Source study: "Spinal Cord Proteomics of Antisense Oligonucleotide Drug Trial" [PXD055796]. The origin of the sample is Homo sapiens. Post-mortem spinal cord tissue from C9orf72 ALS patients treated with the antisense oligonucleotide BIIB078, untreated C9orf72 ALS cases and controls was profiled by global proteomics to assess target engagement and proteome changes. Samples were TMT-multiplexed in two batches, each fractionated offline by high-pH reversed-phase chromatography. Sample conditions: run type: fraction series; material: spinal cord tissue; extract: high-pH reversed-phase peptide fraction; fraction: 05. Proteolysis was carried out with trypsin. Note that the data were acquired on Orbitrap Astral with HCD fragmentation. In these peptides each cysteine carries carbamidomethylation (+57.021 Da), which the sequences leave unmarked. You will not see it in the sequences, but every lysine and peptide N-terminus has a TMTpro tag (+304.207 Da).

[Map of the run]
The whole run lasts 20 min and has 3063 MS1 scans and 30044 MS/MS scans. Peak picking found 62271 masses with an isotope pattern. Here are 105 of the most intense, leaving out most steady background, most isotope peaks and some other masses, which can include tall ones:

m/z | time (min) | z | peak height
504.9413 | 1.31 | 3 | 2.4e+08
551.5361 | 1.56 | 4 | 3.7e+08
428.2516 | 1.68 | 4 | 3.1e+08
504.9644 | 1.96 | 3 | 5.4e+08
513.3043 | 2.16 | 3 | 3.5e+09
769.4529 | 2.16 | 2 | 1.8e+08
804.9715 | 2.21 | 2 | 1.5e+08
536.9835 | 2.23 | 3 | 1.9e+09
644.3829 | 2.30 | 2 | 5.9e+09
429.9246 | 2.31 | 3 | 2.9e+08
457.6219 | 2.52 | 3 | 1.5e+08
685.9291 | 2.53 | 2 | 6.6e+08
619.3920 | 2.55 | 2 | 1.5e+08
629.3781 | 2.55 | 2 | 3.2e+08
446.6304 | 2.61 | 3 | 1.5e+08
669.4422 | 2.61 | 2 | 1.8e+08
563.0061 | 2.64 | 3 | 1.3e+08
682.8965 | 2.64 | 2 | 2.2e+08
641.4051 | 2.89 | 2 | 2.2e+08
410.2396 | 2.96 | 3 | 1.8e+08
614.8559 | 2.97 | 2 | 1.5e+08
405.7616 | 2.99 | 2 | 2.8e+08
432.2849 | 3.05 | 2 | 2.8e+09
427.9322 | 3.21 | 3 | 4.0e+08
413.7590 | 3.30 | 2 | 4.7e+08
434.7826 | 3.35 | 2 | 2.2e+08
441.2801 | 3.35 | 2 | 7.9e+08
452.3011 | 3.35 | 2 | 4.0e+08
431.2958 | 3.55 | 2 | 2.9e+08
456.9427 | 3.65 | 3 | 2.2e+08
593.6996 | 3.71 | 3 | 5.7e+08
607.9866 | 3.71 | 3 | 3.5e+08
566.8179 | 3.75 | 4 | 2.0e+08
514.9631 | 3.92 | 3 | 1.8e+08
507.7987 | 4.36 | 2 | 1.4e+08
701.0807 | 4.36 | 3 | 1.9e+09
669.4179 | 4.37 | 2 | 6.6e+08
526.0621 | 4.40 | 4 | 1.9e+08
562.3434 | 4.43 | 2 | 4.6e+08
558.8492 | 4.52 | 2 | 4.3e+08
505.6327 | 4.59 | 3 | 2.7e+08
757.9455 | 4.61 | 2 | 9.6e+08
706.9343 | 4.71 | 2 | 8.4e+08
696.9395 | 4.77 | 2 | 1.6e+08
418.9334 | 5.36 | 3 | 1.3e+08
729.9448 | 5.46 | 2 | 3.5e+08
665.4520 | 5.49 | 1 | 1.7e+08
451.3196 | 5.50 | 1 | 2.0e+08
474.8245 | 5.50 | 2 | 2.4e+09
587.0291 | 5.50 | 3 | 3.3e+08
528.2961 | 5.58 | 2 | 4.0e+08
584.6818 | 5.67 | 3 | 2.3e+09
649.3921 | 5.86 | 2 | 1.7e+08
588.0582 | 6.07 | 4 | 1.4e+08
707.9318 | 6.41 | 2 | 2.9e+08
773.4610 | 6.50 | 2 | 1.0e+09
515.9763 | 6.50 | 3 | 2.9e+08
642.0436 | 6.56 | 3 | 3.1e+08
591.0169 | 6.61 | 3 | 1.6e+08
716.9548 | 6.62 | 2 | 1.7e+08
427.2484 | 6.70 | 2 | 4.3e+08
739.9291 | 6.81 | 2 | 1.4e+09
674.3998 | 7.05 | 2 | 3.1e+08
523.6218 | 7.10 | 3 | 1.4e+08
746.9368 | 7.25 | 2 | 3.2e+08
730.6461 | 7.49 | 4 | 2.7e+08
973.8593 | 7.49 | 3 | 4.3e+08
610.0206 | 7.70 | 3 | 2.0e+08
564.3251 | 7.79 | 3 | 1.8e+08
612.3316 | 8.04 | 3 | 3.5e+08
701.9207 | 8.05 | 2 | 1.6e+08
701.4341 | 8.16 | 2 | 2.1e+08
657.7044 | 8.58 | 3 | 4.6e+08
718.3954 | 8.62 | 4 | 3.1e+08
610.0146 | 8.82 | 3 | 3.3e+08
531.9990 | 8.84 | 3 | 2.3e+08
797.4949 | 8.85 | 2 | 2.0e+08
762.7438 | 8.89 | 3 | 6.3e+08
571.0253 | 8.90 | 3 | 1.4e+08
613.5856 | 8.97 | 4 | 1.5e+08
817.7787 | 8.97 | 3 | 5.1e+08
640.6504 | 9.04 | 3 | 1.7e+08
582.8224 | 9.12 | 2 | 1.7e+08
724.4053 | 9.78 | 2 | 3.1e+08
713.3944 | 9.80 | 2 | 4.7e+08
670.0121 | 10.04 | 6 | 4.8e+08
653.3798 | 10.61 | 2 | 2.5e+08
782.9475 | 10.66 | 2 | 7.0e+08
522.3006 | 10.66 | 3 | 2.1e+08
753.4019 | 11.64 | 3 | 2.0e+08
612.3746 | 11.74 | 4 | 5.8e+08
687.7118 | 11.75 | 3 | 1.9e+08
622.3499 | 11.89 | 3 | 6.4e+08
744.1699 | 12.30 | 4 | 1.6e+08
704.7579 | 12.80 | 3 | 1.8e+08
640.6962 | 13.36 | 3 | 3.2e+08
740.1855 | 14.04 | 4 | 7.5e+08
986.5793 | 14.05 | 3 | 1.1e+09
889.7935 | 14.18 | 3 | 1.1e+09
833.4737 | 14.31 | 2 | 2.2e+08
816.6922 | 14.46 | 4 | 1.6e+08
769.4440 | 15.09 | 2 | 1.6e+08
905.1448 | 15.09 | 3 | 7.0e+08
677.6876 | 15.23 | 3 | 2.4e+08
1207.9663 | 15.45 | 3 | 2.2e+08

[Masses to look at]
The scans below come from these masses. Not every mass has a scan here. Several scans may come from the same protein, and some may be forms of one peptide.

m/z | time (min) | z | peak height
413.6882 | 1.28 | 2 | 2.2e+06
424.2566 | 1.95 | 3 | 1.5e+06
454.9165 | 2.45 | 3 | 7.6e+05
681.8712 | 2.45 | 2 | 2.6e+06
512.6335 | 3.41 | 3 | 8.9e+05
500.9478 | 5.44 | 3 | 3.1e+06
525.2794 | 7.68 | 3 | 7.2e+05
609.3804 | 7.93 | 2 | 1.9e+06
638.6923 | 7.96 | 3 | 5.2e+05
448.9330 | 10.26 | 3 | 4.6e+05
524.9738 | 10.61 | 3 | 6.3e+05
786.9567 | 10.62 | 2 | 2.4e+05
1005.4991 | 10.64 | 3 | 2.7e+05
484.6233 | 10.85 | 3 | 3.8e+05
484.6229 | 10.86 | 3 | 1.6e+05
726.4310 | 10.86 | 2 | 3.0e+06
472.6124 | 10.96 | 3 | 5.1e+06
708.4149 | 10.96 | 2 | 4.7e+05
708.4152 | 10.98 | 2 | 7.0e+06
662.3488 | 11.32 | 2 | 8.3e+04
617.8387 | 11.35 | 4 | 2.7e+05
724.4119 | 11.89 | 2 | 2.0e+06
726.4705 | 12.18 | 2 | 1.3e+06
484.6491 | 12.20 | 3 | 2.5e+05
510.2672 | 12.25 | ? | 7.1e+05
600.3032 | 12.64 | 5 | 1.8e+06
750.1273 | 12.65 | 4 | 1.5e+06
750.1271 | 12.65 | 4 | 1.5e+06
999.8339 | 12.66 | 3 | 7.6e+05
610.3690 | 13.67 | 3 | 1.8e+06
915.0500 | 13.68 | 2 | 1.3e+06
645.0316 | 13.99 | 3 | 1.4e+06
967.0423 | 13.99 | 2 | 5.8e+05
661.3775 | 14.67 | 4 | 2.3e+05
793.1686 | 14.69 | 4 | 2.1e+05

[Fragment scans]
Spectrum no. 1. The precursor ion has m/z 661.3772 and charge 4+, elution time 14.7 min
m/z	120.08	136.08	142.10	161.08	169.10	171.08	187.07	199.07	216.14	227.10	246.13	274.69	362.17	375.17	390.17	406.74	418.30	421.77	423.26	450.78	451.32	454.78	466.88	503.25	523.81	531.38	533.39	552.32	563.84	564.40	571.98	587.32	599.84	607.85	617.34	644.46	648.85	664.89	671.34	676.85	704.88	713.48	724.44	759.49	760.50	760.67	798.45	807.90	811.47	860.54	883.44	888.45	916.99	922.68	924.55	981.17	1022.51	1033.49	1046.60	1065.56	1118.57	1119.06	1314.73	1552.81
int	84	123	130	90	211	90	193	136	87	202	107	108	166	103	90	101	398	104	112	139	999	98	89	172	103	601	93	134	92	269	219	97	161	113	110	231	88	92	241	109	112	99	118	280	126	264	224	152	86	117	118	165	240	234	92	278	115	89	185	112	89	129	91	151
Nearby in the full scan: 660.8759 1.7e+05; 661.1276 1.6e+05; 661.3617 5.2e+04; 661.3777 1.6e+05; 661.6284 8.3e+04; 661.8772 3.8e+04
Sequences that fit:
- ILIDTGEPAIPEYISCLK via the M+2 peak: confident
From: Endoribonuclease LACTB2 (LACTB2, Q53H82)
Fragment assignments:
* 451.32 = y1
* 564.40 = y2
* 724.44 = y3
* 811.47 = y4
* 924.55 = y5
* 418.30 = b1
* 531.38 = b2
* 644.46 = b3
* 759.49 = b4
* 860.54 = b5
* 1046.60 = b7
* 390.17 = internal-PEY
* 503.25 = internal-IPEY
* 671.34 = internal-PAIPEY
* 136.08 = imm(Y)

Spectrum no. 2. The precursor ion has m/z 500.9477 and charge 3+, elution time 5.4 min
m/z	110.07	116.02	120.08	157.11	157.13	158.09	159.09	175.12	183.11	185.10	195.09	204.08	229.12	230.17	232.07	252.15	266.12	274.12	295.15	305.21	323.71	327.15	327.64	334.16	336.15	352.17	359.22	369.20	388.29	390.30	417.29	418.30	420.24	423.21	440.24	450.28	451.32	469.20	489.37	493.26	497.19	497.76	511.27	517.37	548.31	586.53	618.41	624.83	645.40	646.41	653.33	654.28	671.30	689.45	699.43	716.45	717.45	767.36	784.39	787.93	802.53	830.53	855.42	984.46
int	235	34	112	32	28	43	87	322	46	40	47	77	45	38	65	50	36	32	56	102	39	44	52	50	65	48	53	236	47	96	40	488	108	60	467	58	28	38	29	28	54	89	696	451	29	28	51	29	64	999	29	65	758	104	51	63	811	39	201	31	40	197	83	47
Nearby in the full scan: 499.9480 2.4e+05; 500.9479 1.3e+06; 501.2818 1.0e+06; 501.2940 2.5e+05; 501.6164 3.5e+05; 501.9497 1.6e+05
Sequences that fit:
- LVEALCAAGHR: confident
From: Thymidylate kinase (DTYMK, P23919)
Fragment assignments:
* 175.12 = y1
* 369.20 = y3
* 185.10 = y3++
* 440.24 = y4
* 511.27 = y5
* 671.30 = y6
* 336.15 = y6++
* 784.39 = y7
* 855.42 = y8
* 984.46 = y9
* 418.30 = b1
* 517.37 = b2
* 646.41 = b3
* 717.45 = b4
* 830.53 = b5
* 157.11 = y1-H2O
* 158.09 = y1-NH3
* 295.15 = y2-NH3
* 352.17 = y3-NH3
* 423.21 = y4-NH3
* 654.28 = y6-NH3
* 327.64 = y6-NH3++
* 767.36 = y7-NH3
* 699.43 = b4-H2O
* 390.30 = a1
* 489.37 = a2
* 618.41 = a3
* 689.45 = a4
* 802.53 = a5
* 195.09 = internal-GH
* 204.08 = internal-CA-CO
* 229.12 = internal-VE
* 232.07 = internal-CA
* 266.12 = internal-AGH
* 274.12 = internal-LC
* 110.07 = imm(H)
* 305.21 = tag ion

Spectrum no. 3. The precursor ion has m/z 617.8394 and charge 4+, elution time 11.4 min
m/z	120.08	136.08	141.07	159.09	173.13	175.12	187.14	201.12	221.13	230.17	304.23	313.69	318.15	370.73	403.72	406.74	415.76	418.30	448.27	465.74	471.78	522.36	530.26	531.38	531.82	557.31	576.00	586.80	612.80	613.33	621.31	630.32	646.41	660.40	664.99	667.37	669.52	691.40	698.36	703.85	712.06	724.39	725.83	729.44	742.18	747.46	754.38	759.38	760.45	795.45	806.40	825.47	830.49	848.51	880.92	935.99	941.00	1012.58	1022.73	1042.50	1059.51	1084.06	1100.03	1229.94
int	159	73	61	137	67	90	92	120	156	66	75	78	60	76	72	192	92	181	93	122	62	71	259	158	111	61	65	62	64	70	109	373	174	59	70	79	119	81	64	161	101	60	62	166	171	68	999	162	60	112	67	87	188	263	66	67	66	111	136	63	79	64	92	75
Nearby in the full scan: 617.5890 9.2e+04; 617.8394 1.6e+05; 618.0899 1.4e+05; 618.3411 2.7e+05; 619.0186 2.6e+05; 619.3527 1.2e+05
Sequences that fit:
- LLDTTITFSLEQSGTRPER: confident
From: ER membrane protein complex subunit 1 (EMC1, Q8N766)
Fragment assignments:
* 175.12 = y1
* 557.31 = y4
* 465.74 = y8++
* 1059.51 = y9
* 530.26 = y9++
* 586.80 = y10++
* 630.32 = y11++
* 703.85 = y12++
* 754.38 = y13++
* 418.30 = b1
* 531.38 = b2
* 646.41 = b3
* 747.46 = b4
* 848.51 = b5
* 698.36 = y6-NH3
* 1042.50 = y9-NH3
* 621.31 = y11-H2O++
* 729.44 = b4-H2O
* 830.49 = b5-H2O
* 613.33 = prec-H2O++++
* 173.13 = internal-SL-CO
* 201.12 = internal-SL
* 120.08 = imm(F)

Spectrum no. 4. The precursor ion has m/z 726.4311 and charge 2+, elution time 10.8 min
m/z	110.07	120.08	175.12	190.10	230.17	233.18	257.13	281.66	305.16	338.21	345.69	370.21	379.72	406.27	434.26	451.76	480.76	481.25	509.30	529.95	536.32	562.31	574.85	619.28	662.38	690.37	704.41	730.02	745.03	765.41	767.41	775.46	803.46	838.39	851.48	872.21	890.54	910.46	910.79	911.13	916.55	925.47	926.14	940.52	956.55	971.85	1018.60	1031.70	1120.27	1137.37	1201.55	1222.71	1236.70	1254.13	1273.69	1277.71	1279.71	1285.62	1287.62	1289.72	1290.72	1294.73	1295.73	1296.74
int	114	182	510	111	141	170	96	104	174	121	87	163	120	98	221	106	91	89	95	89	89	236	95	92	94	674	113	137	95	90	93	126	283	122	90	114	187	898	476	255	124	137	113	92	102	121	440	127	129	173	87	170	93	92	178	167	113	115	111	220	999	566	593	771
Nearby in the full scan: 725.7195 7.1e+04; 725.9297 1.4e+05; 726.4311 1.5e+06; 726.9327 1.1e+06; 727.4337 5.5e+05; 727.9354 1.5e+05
Sequences that fit:
- EQQILTLFR: confident
From: Endoribonuclease LACTB2 (LACTB2, Q53H82)
Fragment assignments:
* 175.12 = y1
* 536.32 = y4
* 890.54 = y7
* 1018.60 = y8
* 434.26 = b1
* 562.31 = b2
* 690.37 = b3
* 803.46 = b4
* 916.55 = b5
* 305.16 = y2-NH3
* 662.38 = a3
* 775.46 = a4
* 370.21 = internal-QQI
* 120.08 = imm(F)

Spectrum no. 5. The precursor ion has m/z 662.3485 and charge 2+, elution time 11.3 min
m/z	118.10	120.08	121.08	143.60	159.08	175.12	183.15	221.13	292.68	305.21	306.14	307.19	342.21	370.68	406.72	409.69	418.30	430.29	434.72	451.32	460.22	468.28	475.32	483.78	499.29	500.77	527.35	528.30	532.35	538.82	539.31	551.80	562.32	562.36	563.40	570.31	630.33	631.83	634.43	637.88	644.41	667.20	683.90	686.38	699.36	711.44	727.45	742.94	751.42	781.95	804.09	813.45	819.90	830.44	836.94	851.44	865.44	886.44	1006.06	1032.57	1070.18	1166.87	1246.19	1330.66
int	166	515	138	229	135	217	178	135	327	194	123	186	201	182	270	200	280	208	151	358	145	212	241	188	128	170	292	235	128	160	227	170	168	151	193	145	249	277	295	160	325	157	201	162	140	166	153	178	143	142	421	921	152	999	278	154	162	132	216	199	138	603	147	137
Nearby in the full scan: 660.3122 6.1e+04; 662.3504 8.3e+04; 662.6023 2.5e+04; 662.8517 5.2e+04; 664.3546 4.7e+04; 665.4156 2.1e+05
Sequences that fit:
- YAFSGVAFTG: unlikely
From: Thymidylate kinase (DTYMK, P23919), if the peptide is right
Fragment assignments:
* 468.28 = b1
* 539.31 = b2
* 686.38 = b3
* 830.44 = b5
* 159.08 = y2-H2O
* 306.14 = y3-H2O
* 120.08 = imm(F)
* 305.21 = tag ion
* 121.08 = imm(F) M+1

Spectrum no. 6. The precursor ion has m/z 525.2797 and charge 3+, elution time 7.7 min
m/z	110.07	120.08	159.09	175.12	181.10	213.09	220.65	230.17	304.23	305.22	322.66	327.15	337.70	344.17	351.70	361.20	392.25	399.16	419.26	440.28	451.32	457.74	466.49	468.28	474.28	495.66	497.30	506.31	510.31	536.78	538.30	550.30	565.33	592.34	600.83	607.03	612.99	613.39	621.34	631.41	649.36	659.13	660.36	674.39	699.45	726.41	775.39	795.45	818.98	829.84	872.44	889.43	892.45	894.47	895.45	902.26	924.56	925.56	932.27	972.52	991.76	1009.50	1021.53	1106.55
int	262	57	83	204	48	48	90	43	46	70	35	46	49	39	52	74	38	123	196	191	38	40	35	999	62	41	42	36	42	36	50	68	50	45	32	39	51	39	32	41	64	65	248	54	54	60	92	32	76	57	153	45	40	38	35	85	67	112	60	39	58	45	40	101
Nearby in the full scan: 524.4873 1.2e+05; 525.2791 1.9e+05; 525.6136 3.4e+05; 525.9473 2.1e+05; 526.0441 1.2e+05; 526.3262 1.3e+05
Sequences that fit:
- YPHPDWIWR: confident
From: Neuroplastin (NPTN, Q9Y639)
Fragment assignments:
* 175.12 = y1
* 361.20 = y2
* 474.28 = y3
* 660.36 = y4
* 775.39 = y5
* 872.44 = y6
* 1009.50 = y7
* 1106.55 = y8
* 468.28 = b1
* 565.33 = b2
* 351.70 = b3++
* 457.74 = b5++
* 344.17 = y2-NH3
* 440.28 = a1
* 674.39 = a3
* 213.09 = internal-PD
* 399.16 = internal-PDW
* 110.07 = imm(H)
* 159.09 = imm(W)

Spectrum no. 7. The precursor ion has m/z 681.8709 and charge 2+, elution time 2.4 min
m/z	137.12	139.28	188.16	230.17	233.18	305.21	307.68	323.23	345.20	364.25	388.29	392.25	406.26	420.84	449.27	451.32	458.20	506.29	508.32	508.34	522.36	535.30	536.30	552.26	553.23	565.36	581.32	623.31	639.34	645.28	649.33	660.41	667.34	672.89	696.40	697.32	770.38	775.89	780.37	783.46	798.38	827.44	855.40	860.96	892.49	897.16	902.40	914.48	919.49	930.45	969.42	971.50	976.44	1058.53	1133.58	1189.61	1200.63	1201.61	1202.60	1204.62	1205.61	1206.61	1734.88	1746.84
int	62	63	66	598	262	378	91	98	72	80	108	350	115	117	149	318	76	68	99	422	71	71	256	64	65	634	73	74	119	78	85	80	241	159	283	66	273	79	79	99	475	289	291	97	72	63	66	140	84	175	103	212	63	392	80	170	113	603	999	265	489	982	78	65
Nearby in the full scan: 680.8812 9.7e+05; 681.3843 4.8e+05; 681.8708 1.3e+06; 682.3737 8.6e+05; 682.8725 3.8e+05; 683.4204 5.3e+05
Sequences that fit:
- SGSMMGGK: confident
From: Sushi domain-containing protein 2 (SUSD2, Q9UGT4)
Fragment assignments:
* 451.32 = y1
* 508.34 = y2
* 565.36 = y3
* 696.40 = y4
* 827.44 = y5
* 914.48 = y6
* 971.50 = y7
* 392.25 = b1
* 449.27 = b2
* 536.30 = b3
* 667.34 = b4
* 798.38 = b5
* 855.40 = b6
* 649.33 = b4-H2O
* 780.37 = b5-H2O
* 364.25 = a1
* 639.34 = a4
* 770.38 = a5
* 305.21 = tag ion

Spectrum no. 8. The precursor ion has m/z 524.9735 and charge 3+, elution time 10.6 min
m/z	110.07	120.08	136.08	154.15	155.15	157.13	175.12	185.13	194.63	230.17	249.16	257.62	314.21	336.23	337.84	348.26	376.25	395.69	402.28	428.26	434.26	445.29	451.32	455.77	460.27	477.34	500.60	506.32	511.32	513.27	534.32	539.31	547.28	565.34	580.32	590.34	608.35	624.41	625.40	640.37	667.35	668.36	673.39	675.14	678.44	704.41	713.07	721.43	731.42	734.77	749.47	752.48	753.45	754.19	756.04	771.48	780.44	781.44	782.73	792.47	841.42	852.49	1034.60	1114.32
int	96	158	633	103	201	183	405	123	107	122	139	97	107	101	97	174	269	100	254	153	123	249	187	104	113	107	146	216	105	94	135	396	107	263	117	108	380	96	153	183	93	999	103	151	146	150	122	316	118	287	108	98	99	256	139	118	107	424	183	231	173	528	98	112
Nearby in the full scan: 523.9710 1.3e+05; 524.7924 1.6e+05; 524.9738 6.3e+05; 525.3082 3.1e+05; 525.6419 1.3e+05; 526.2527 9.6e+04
Sequences that fit:
- AYELALYLR[Deamidated]R: probable
From: Isoform IIb of Profilin-2 (PFN2, P35080-2)
Fragment assignments:
* 175.12 = y1
* 445.29 = y3
* 608.35 = y4
* 721.43 = y5
* 792.47 = y6
* 1034.60 = y8
* 376.25 = b1
* 539.31 = b2
* 668.36 = b3
* 781.44 = b4
* 852.49 = b5
* 428.26 = y3-NH3
* 704.41 = y5-NH3
* 590.34 = y9-H2O++
* 348.26 = a1
* 511.32 = a2
* 640.37 = a3
* 753.45 = a4
* 157.13 = internal-LA-CO
* 185.13 = internal-LA
* 136.08 = imm(Y)

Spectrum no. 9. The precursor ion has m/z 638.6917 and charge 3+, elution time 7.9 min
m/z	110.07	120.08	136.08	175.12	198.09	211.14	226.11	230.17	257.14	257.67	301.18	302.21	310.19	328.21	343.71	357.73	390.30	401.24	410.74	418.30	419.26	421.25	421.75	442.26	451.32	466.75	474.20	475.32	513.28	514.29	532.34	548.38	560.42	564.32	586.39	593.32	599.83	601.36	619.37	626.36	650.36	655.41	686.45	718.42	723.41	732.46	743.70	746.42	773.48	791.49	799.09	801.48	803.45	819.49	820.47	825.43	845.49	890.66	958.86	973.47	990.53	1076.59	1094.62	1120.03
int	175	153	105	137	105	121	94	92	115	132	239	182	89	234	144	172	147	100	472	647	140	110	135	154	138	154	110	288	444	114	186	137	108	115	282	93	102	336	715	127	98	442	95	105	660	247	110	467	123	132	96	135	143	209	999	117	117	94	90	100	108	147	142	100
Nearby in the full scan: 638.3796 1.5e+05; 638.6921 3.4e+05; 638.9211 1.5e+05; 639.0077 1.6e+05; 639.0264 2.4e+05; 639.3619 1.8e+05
Sequences that fit:
- NLSLSSSTPPLPSPGR: confident
From: WAS/WASL-interacting protein family member 1 (WIPF1, O43516)
Fragment assignments:
* 175.12 = y1
* 513.28 = y5
* 257.14 = y5++
* 626.36 = y6
* 723.41 = y7
* 820.47 = y8
* 410.74 = y8++
* 419.26 = b1
* 532.34 = b2
* 619.37 = b3
* 732.46 = b4
* 819.49 = b5
* 803.45 = y8-NH3
* 601.36 = b3-H2O
* 801.48 = b5-H2O
* 1076.59 = b8-H2O
* 791.49 = a5
* 211.14 = internal-PL
* 401.24 = internal-LSLS

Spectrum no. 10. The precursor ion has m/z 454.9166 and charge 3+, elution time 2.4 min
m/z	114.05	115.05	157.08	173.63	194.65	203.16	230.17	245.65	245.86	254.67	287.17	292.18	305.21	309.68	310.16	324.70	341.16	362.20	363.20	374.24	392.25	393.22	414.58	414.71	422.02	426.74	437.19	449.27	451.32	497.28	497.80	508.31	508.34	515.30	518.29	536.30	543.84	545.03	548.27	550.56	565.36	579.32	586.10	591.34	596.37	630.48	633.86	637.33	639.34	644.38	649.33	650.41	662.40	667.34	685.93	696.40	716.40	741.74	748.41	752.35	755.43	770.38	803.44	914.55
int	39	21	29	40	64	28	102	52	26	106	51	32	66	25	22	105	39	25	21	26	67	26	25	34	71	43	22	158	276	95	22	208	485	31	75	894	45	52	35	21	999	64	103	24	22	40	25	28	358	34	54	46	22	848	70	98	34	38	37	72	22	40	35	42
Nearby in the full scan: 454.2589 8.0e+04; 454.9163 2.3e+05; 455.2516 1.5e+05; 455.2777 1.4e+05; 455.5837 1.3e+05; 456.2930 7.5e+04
Same neutral mass as scan 7, in a different charge state and at about the same time. The peaks in common include that scan's b1, b2, b3, b4, y1, y2, y3 and y4.
Sequences that fit:
- SGSMMGGK: confident
From: Sushi domain-containing protein 2 (SUSD2, Q9UGT4)
Fragment assignments:
* 451.32 = y1
* 508.34 = y2
* 254.67 = y2++
* 565.36 = y3
* 696.40 = y4
* 392.25 = b1
* 449.27 = b2
* 536.30 = b3
* 667.34 = b4
* 518.29 = b3-H2O
* 649.33 = b4-H2O
* 508.31 = a3
* 639.34 = a4
* 115.05 = internal-GG
* 305.21 = tag ion

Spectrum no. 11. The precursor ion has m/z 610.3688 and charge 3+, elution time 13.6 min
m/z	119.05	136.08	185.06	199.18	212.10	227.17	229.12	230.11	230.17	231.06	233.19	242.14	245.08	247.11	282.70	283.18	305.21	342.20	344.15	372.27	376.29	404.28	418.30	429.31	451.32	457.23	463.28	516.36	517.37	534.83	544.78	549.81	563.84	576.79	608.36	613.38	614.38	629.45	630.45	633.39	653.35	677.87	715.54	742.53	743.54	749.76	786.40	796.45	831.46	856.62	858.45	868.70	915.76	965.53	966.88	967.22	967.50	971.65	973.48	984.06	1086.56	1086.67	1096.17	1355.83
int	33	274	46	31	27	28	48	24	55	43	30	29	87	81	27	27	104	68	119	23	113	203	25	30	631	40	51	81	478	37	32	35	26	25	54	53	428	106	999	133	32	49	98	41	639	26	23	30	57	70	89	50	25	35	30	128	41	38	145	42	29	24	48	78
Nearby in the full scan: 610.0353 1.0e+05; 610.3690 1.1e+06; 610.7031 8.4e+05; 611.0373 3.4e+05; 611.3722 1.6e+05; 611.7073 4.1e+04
Sequences that fit:
- VLLLIDDEYK: confident
From: ER membrane protein complex subunit 1 (EMC1, Q8N766)
Fragment assignments:
* 451.32 = y1
* 614.38 = y2
* 858.45 = y4
* 973.48 = y5
* 1086.56 = y6
* 404.28 = b1
* 517.37 = b2
* 630.45 = b3
* 743.54 = b4
* 856.62 = b5
* 971.65 = b6
* 1086.67 = b7
* 376.29 = a1
* 715.54 = a4
* 199.18 = internal-LL-CO
* 227.17 = internal-LL
* 229.12 = internal-ID
* 231.06 = internal-DD
* 245.08 = internal-DE
* 342.20 = internal-LID
* 344.15 = internal-IDD
* 457.23 = internal-LIDD
* 136.08 = imm(Y)
* 305.21 = tag ion

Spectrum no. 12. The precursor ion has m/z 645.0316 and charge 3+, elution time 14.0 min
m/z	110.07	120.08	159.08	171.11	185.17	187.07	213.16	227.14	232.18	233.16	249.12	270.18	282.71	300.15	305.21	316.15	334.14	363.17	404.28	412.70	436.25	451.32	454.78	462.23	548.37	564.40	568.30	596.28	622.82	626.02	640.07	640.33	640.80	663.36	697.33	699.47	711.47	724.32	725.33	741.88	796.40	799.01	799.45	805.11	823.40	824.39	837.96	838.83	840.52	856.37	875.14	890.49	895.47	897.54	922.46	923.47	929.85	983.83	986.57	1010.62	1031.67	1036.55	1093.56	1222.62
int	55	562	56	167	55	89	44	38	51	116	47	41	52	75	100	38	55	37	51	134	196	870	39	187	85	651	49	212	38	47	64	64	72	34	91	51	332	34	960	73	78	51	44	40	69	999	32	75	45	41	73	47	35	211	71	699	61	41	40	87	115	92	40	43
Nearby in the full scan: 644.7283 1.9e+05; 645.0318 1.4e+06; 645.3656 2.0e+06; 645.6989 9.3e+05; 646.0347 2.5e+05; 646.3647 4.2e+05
Sequences that fit:
- MCEVVLGEFLK: confident
From: Protein VAC14 homolog (VAC14, Q08AM6)
Fragment assignments:
* 451.32 = y1
* 564.40 = y2
* 282.71 = y2++
* 711.47 = y3
* 840.52 = y4
* 897.54 = y5
* 1010.62 = y6
* 436.25 = b1
* 596.28 = b2
* 725.33 = b3
* 824.39 = b4
* 923.47 = b5
* 1036.55 = b6
* 1093.56 = b7
* 1222.62 = b8
* 568.30 = a2
* 697.33 = a3
* 796.40 = a4
* 895.47 = a5
* 159.08 = internal-GE-CO
* 171.11 = internal-LG
* 185.17 = internal-VL-CO
* 187.07 = internal-GE
* 213.16 = internal-VL
* 270.18 = internal-VLG
* 300.15 = internal-LGE
* 334.14 = internal-GEF
* 120.08 = imm(F)
* 305.21 = tag ion

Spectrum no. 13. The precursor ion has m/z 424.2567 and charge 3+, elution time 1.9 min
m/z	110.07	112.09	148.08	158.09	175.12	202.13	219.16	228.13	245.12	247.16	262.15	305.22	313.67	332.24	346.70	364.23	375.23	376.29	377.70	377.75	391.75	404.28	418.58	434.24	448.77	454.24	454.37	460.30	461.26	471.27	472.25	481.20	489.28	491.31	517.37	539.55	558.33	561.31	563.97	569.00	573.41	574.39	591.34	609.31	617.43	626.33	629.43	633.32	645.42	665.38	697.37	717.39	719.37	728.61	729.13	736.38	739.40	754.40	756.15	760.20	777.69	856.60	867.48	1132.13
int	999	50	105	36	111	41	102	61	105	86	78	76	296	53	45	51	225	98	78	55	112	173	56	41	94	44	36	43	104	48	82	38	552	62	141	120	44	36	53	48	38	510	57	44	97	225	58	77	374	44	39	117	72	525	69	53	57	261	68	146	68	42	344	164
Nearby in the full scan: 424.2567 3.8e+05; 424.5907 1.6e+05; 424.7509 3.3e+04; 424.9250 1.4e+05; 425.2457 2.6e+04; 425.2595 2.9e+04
Sequences that fit:
- VLGAHNLSR: confident
From: Neutrophil elastase (ELANE, P08246)
Fragment assignments:
* 175.12 = y1
* 262.15 = y2
* 375.23 = y3
* 489.28 = y4
* 626.33 = y5
* 313.67 = y5++
* 697.37 = y6
* 754.40 = y7
* 377.70 = y7++
* 867.48 = y8
* 434.24 = y8++
* 404.28 = b1
* 517.37 = b2
* 574.39 = b3
* 645.42 = b4
* 391.75 = b5++
* 448.77 = b6++
* 158.09 = y1-NH3
* 245.12 = y2-NH3
* 471.27 = y4-H2O
* 472.25 = y4-NH3
* 609.31 = y5-NH3
* 736.38 = y7-H2O
* 376.29 = a1
* 617.43 = a4
* 418.58 = prec-NH3+++
* 228.13 = internal-NL
* 110.07 = imm(H)
* 112.09 = imm(R-NH3)
* 305.22 = tag ion

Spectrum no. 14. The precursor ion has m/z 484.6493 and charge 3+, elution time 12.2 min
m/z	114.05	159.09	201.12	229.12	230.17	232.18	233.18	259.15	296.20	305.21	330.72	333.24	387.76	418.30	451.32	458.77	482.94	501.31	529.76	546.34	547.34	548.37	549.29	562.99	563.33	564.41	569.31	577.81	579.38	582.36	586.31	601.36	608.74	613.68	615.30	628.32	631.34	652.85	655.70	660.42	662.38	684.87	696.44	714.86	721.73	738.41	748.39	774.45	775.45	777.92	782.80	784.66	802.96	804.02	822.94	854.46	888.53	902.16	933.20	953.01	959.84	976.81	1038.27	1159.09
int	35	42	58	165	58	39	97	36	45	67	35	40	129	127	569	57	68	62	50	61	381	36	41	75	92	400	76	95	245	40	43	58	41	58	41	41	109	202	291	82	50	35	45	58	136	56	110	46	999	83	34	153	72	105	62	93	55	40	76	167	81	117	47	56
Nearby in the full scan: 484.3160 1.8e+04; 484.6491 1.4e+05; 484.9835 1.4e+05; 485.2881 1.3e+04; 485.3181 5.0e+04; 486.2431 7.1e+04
Sequences that fit:
- LEIDLLK: confident
From: Coagulation factor V (F5, P12259) (or a close relative)
Fragment assignments:
* 451.32 = y1
* 564.41 = y2
* 418.30 = b1
* 547.34 = b2
* 660.42 = b3
* 775.45 = b4
* 888.53 = b5
* 387.76 = y4-H2O++
* 305.21 = tag ion

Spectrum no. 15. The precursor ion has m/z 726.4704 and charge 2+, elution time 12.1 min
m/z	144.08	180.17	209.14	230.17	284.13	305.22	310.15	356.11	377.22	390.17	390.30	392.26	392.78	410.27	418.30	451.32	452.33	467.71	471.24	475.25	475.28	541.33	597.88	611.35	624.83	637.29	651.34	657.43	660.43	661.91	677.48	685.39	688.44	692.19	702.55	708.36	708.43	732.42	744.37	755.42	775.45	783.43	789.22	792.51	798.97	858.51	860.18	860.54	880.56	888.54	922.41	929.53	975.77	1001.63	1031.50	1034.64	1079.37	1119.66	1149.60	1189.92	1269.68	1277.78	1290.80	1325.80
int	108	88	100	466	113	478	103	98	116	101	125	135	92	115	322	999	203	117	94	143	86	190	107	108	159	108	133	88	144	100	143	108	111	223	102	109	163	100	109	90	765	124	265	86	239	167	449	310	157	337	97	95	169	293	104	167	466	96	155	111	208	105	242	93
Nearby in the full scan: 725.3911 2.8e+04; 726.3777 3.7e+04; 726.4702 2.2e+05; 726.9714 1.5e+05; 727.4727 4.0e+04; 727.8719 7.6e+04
The same neutral mass as scan 14, in a different charge state and at about the same time. Recurring here: that scan's b1, b3, b4, b5 and y1.
Sequences that fit:
- LEIDLLK: probable
From: Coagulation factor V (F5, P12259) (or a close relative)
Fragment assignments:
* 451.32 = y1
* 677.48 = y3
* 792.51 = y4
* 1034.64 = y6
* 418.30 = b1
* 660.43 = b3
* 775.45 = b4
* 888.54 = b5
* 1001.63 = b6
* 390.30 = a1
* 860.54 = a5
* 471.24 = internal-EIDL
* 305.22 = tag ion

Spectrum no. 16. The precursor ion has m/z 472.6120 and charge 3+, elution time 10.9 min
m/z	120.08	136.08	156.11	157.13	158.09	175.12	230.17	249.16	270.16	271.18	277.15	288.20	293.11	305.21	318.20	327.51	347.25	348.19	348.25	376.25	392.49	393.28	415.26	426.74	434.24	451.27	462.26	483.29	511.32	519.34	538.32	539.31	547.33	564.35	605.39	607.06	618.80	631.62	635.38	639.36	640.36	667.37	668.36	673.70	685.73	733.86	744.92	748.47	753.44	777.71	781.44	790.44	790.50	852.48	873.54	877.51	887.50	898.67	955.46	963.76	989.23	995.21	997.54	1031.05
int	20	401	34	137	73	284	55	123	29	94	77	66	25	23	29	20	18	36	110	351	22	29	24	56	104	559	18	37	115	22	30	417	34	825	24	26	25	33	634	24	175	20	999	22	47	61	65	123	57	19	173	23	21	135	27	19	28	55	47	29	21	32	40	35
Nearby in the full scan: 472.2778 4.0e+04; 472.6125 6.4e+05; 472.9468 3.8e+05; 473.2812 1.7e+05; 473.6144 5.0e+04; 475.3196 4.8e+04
Compared with scan 8, this peptide measures about 157.08 Da lighter. The peaks in common include that scan's b1, b2, b3, b4, b5 and y1. Moved by the same mass: scan 8's y3 to 288.20 (y2 here), y4 to 451.27 (y3 here), y5 to 564.35 (y4 here), y6 to 635.38 (y5 here), y8 to 877.51 (y7 here).
Sequences that fit:
- AYELALYLR: confident
From: Isoform IIb of Profilin-2 (PFN2, P35080-2)
Fragment assignments:
* 175.12 = y1
* 288.20 = y2
* 451.27 = y3
* 564.35 = y4
* 635.38 = y5
* 318.20 = y5++
* 748.47 = y6
* 877.51 = y7
* 376.25 = b1
* 539.31 = b2
* 668.36 = b3
* 781.44 = b4
* 852.48 = b5
* 158.09 = y1-NH3
* 271.18 = y2-NH3
* 434.24 = y3-NH3
* 547.33 = y4-NH3
* 348.25 = a1
* 511.32 = a2
* 640.36 = a3
* 753.44 = a4
* 249.16 = internal-LY-CO
* 277.15 = internal-LY
* 293.11 = internal-YE
* 348.19 = internal-ALY
* 136.08 = imm(Y)
* 305.21 = tag ion

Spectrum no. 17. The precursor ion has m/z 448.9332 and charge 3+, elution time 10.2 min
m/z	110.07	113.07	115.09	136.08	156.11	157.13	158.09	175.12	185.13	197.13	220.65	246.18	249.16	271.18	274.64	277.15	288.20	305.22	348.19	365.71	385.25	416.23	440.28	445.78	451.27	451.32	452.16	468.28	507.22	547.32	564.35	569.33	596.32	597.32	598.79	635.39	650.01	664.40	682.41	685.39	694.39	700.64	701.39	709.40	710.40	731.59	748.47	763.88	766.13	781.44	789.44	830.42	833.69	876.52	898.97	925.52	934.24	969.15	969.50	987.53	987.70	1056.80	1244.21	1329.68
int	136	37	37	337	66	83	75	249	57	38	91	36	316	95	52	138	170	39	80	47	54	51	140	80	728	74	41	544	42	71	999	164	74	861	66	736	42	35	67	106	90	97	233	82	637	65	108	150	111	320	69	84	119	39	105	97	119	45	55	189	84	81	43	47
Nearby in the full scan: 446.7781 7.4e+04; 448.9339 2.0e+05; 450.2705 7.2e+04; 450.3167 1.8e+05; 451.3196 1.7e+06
Against scan 16, the neutral mass is about 71.04 Da lighter. The peaks in common include scan 16's y1, y2, y3, y4, y5 and y6. Shifted by that mass: that scan's b2 to 468.28 (b1 here), b3 to 597.32 (b2 here), b4 to 710.40 (b3 here), b5 to 781.44 (b4 here).
Sequences that fit:
- YELALYLR: confident
From: Isoform IIb of Profilin-2 (PFN2, P35080-2)
Fragment assignments:
* 175.12 = y1
* 288.20 = y2
* 451.27 = y3
* 564.35 = y4
* 635.39 = y5
* 748.47 = y6
* 468.28 = b1
* 597.32 = b2
* 710.40 = b3
* 781.44 = b4
* 158.09 = y1-NH3
* 271.18 = y2-NH3
* 547.32 = y4-NH3
* 876.52 = b5-H2O
* 440.28 = a1
* 569.33 = a2
* 682.41 = a3
* 157.13 = internal-LA-CO
* 185.13 = internal-LA
* 249.16 = internal-LY-CO
* 277.15 = internal-LY
* 348.19 = internal-ALY
* 136.08 = imm(Y)
* 305.22 = tag ion

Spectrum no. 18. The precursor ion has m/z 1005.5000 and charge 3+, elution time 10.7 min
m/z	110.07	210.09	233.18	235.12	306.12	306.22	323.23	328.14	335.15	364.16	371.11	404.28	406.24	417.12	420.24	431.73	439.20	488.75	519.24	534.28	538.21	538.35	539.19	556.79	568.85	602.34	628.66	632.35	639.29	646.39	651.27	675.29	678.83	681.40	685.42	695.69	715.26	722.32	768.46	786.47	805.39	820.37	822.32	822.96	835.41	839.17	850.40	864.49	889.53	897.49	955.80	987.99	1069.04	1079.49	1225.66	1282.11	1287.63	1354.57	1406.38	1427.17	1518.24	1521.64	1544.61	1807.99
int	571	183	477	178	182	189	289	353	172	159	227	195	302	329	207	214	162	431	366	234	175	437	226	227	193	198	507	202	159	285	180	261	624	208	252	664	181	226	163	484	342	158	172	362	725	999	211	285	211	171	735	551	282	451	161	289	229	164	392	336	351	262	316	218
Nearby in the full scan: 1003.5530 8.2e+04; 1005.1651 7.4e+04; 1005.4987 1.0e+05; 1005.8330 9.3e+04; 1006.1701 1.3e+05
Sequences that fit:
- FWAHEHWGLDDPADVM[Oxidation]TFSK via the M+1 peak: possible
From: 4-aminobutyrate aminotransferase, mitochondrial (ABAT, P80404), if the peptide is right
Fragment assignments:
* 538.35 = y2
* 685.42 = y3
* 786.47 = y4
* 556.79 = b6++
* 768.46 = y4-H2O
* 681.40 = a3
* 110.07 = imm(H)

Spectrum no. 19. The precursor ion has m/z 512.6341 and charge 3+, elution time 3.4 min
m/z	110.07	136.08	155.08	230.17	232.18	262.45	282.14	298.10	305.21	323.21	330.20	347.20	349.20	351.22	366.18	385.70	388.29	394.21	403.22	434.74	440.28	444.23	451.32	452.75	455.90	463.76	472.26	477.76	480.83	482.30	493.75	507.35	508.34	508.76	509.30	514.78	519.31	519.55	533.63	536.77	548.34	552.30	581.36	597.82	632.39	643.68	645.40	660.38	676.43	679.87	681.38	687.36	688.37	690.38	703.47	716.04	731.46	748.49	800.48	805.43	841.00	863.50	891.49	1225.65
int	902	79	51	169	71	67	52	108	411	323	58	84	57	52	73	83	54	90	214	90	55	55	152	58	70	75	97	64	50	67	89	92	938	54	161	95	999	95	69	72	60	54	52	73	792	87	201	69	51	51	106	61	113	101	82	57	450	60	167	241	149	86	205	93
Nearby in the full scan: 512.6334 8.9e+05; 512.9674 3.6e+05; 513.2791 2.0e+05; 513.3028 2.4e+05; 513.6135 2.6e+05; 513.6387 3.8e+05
Sequences that fit:
- VDLVCHGK: confident
From: Ethanolamine-phosphate cytidylyltransferase (PCYT2, Q99447)
Fragment assignments:
* 451.32 = y1
* 508.34 = y2
* 645.40 = y3
* 323.21 = y3++
* 805.43 = y4
* 403.22 = y4++
* 452.75 = y5++
* 509.30 = y6++
* 519.31 = b2
* 632.39 = b3
* 731.46 = b4
* 891.49 = b5
* 514.78 = b6++
* 703.47 = a4
* 863.50 = a5
* 298.10 = internal-CH
* 110.07 = imm(H)
* 305.21 = tag ion

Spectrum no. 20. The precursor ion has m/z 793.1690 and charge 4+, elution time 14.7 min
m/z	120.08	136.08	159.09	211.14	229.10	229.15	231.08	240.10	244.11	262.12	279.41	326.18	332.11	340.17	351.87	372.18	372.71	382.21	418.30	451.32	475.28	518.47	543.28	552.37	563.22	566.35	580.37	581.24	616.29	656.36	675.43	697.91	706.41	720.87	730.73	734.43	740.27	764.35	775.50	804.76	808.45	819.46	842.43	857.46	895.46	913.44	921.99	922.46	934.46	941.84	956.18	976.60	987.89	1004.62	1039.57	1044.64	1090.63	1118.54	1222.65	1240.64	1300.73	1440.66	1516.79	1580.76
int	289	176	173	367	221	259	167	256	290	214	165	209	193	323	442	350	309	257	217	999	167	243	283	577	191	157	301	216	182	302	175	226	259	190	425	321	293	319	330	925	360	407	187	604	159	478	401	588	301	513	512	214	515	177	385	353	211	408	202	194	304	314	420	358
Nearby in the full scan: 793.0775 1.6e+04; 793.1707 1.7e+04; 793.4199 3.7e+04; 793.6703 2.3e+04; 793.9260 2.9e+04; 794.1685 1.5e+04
Sequences that fit:
- ALSEGCPLLEQLNISWCDQVTK: possible
From: F-box/LRR-repeat protein 20 (FBXL20, Q96IG2), if the peptide is right
Fragment assignments:
* 451.32 = y1
* 552.37 = y2
* 1240.64 = y7
* 720.87 = y9++
* 922.46 = b6
* 159.09 = imm(W)

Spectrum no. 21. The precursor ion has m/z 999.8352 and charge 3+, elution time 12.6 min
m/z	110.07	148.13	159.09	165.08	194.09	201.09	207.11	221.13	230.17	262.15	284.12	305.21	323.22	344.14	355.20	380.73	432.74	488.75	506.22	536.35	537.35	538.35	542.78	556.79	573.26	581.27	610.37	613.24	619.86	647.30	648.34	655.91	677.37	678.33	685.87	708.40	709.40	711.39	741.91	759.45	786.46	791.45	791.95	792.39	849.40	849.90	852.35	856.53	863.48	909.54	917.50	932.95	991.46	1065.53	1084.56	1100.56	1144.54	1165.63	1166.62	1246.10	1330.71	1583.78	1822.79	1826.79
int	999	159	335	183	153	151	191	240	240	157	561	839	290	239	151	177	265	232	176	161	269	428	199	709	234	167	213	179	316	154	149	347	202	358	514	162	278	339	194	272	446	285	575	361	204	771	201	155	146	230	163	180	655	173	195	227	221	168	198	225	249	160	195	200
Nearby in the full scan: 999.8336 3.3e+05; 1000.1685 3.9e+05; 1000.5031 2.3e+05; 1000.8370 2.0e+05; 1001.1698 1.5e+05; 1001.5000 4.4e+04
Sequences that fit:
- FWAHEHWGLDDPADVMTFSK: probable
From: 4-aminobutyrate aminotransferase, mitochondrial (ABAT, P80404)
Fragment assignments:
* 538.35 = y2
* 786.46 = y4
* 917.50 = y5
* 709.40 = b3
* 556.79 = b6++
* 678.33 = b8++
* 1583.78 = b10
* 792.39 = b10++
* 849.90 = b11++
* 991.46 = b14++
* 610.37 = a2
* 284.12 = internal-DPA
* 344.14 = internal-LDD
* 110.07 = imm(H)
* 159.09 = imm(W)
* 305.21 = tag ion

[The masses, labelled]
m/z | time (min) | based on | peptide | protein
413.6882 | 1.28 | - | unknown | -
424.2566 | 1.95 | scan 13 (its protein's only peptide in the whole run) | VLGAHNLSR | ELANE (rests on one peptide)
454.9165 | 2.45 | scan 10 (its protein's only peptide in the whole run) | SGSMMGGK | SUSD2 (rests on one peptide)
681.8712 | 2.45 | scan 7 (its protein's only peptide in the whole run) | SGSMMGGK | SUSD2 (rests on one peptide)
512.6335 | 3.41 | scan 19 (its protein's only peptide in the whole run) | VDLVCHGK | PCYT2 (rests on one peptide)
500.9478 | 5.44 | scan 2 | LVEALCAAGHR | DTYMK
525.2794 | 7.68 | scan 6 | YPHPDWIWR | NPTN
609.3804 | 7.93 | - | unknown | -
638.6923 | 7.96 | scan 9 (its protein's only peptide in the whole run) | NLSLSSSTPPLPSPGR | WIPF1 (rests on one peptide)
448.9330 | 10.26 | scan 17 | YELALYLR | PFN2
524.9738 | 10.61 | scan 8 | AYELALYLR[Deamidated]R | PFN2
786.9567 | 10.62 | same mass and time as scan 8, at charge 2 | AYELALYLR[Deamidated]R | PFN2
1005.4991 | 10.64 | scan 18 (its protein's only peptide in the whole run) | FWAHEHWGLDDPADVM[Oxidation]TFSK via the M+1 peak (uncertain) | ABAT, if the peptide is right (rests on one peptide)
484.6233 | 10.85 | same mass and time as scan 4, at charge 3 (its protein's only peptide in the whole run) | EQQILTLFR | LACTB2 (rests on one peptide)
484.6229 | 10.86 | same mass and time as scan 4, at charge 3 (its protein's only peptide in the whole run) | EQQILTLFR | LACTB2 (rests on one peptide)
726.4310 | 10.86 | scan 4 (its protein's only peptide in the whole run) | EQQILTLFR | LACTB2 (rests on one peptide)
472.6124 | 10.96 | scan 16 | AYELALYLR | PFN2
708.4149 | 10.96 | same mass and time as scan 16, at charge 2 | AYELALYLR | PFN2
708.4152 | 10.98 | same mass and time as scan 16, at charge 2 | AYELALYLR | PFN2
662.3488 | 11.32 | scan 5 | YAFSGVAFTG (only a guess) | DTYMK, if the peptide is right
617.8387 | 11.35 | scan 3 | LLDTTITFSLEQSGTRPER | EMC1
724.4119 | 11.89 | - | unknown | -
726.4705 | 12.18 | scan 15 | LEIDLLK | F5 (or a close relative)
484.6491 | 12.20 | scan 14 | LEIDLLK | F5 (or a close relative)
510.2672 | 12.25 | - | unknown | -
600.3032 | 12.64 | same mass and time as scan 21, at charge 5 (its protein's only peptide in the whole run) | FWAHEHWGLDDPADVMTFSK | ABAT (rests on one peptide)
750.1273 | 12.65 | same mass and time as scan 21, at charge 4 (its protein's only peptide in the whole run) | FWAHEHWGLDDPADVMTFSK | ABAT (rests on one peptide)
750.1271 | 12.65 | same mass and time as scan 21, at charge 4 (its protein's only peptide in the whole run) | FWAHEHWGLDDPADVMTFSK | ABAT (rests on one peptide)
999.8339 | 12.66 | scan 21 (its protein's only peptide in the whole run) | FWAHEHWGLDDPADVMTFSK | ABAT (rests on one peptide)
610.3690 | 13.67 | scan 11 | VLLLIDDEYK | EMC1
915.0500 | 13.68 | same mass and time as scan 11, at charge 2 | VLLLIDDEYK | EMC1
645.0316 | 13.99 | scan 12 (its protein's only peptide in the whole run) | MCEVVLGEFLK | VAC14 (rests on one peptide)
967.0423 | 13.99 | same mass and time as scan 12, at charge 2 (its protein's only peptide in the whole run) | MCEVVLGEFLK | VAC14 (rests on one peptide)
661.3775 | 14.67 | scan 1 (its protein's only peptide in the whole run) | ILIDTGEPAIPEYISCLK via the M+2 peak | LACTB2 (rests on one peptide)
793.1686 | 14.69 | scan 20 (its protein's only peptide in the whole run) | ALSEGCPLLEQLNISWCDQVTK (uncertain) | FBXL20, if the peptide is right (rests on one peptide)

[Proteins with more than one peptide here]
- Scans 1 and 4: 2 peptides of Endoribonuclease LACTB2 (LACTB2, Q53H82). These scans cover residues 43-60 and 221-229 of its 288 residues.
- Scans 3 and 11: 2 peptides of ER membrane protein complex subunit 1 (EMC1, Q8N766). These scans cover residues 386-404 and 639-648 of its 993 residues.
- Scans 8, 16 and 17: 3 peptides of Isoform IIb of Profilin-2 (PFN2, P35080-2). These scans cover residues 128-137 of its 140 residues.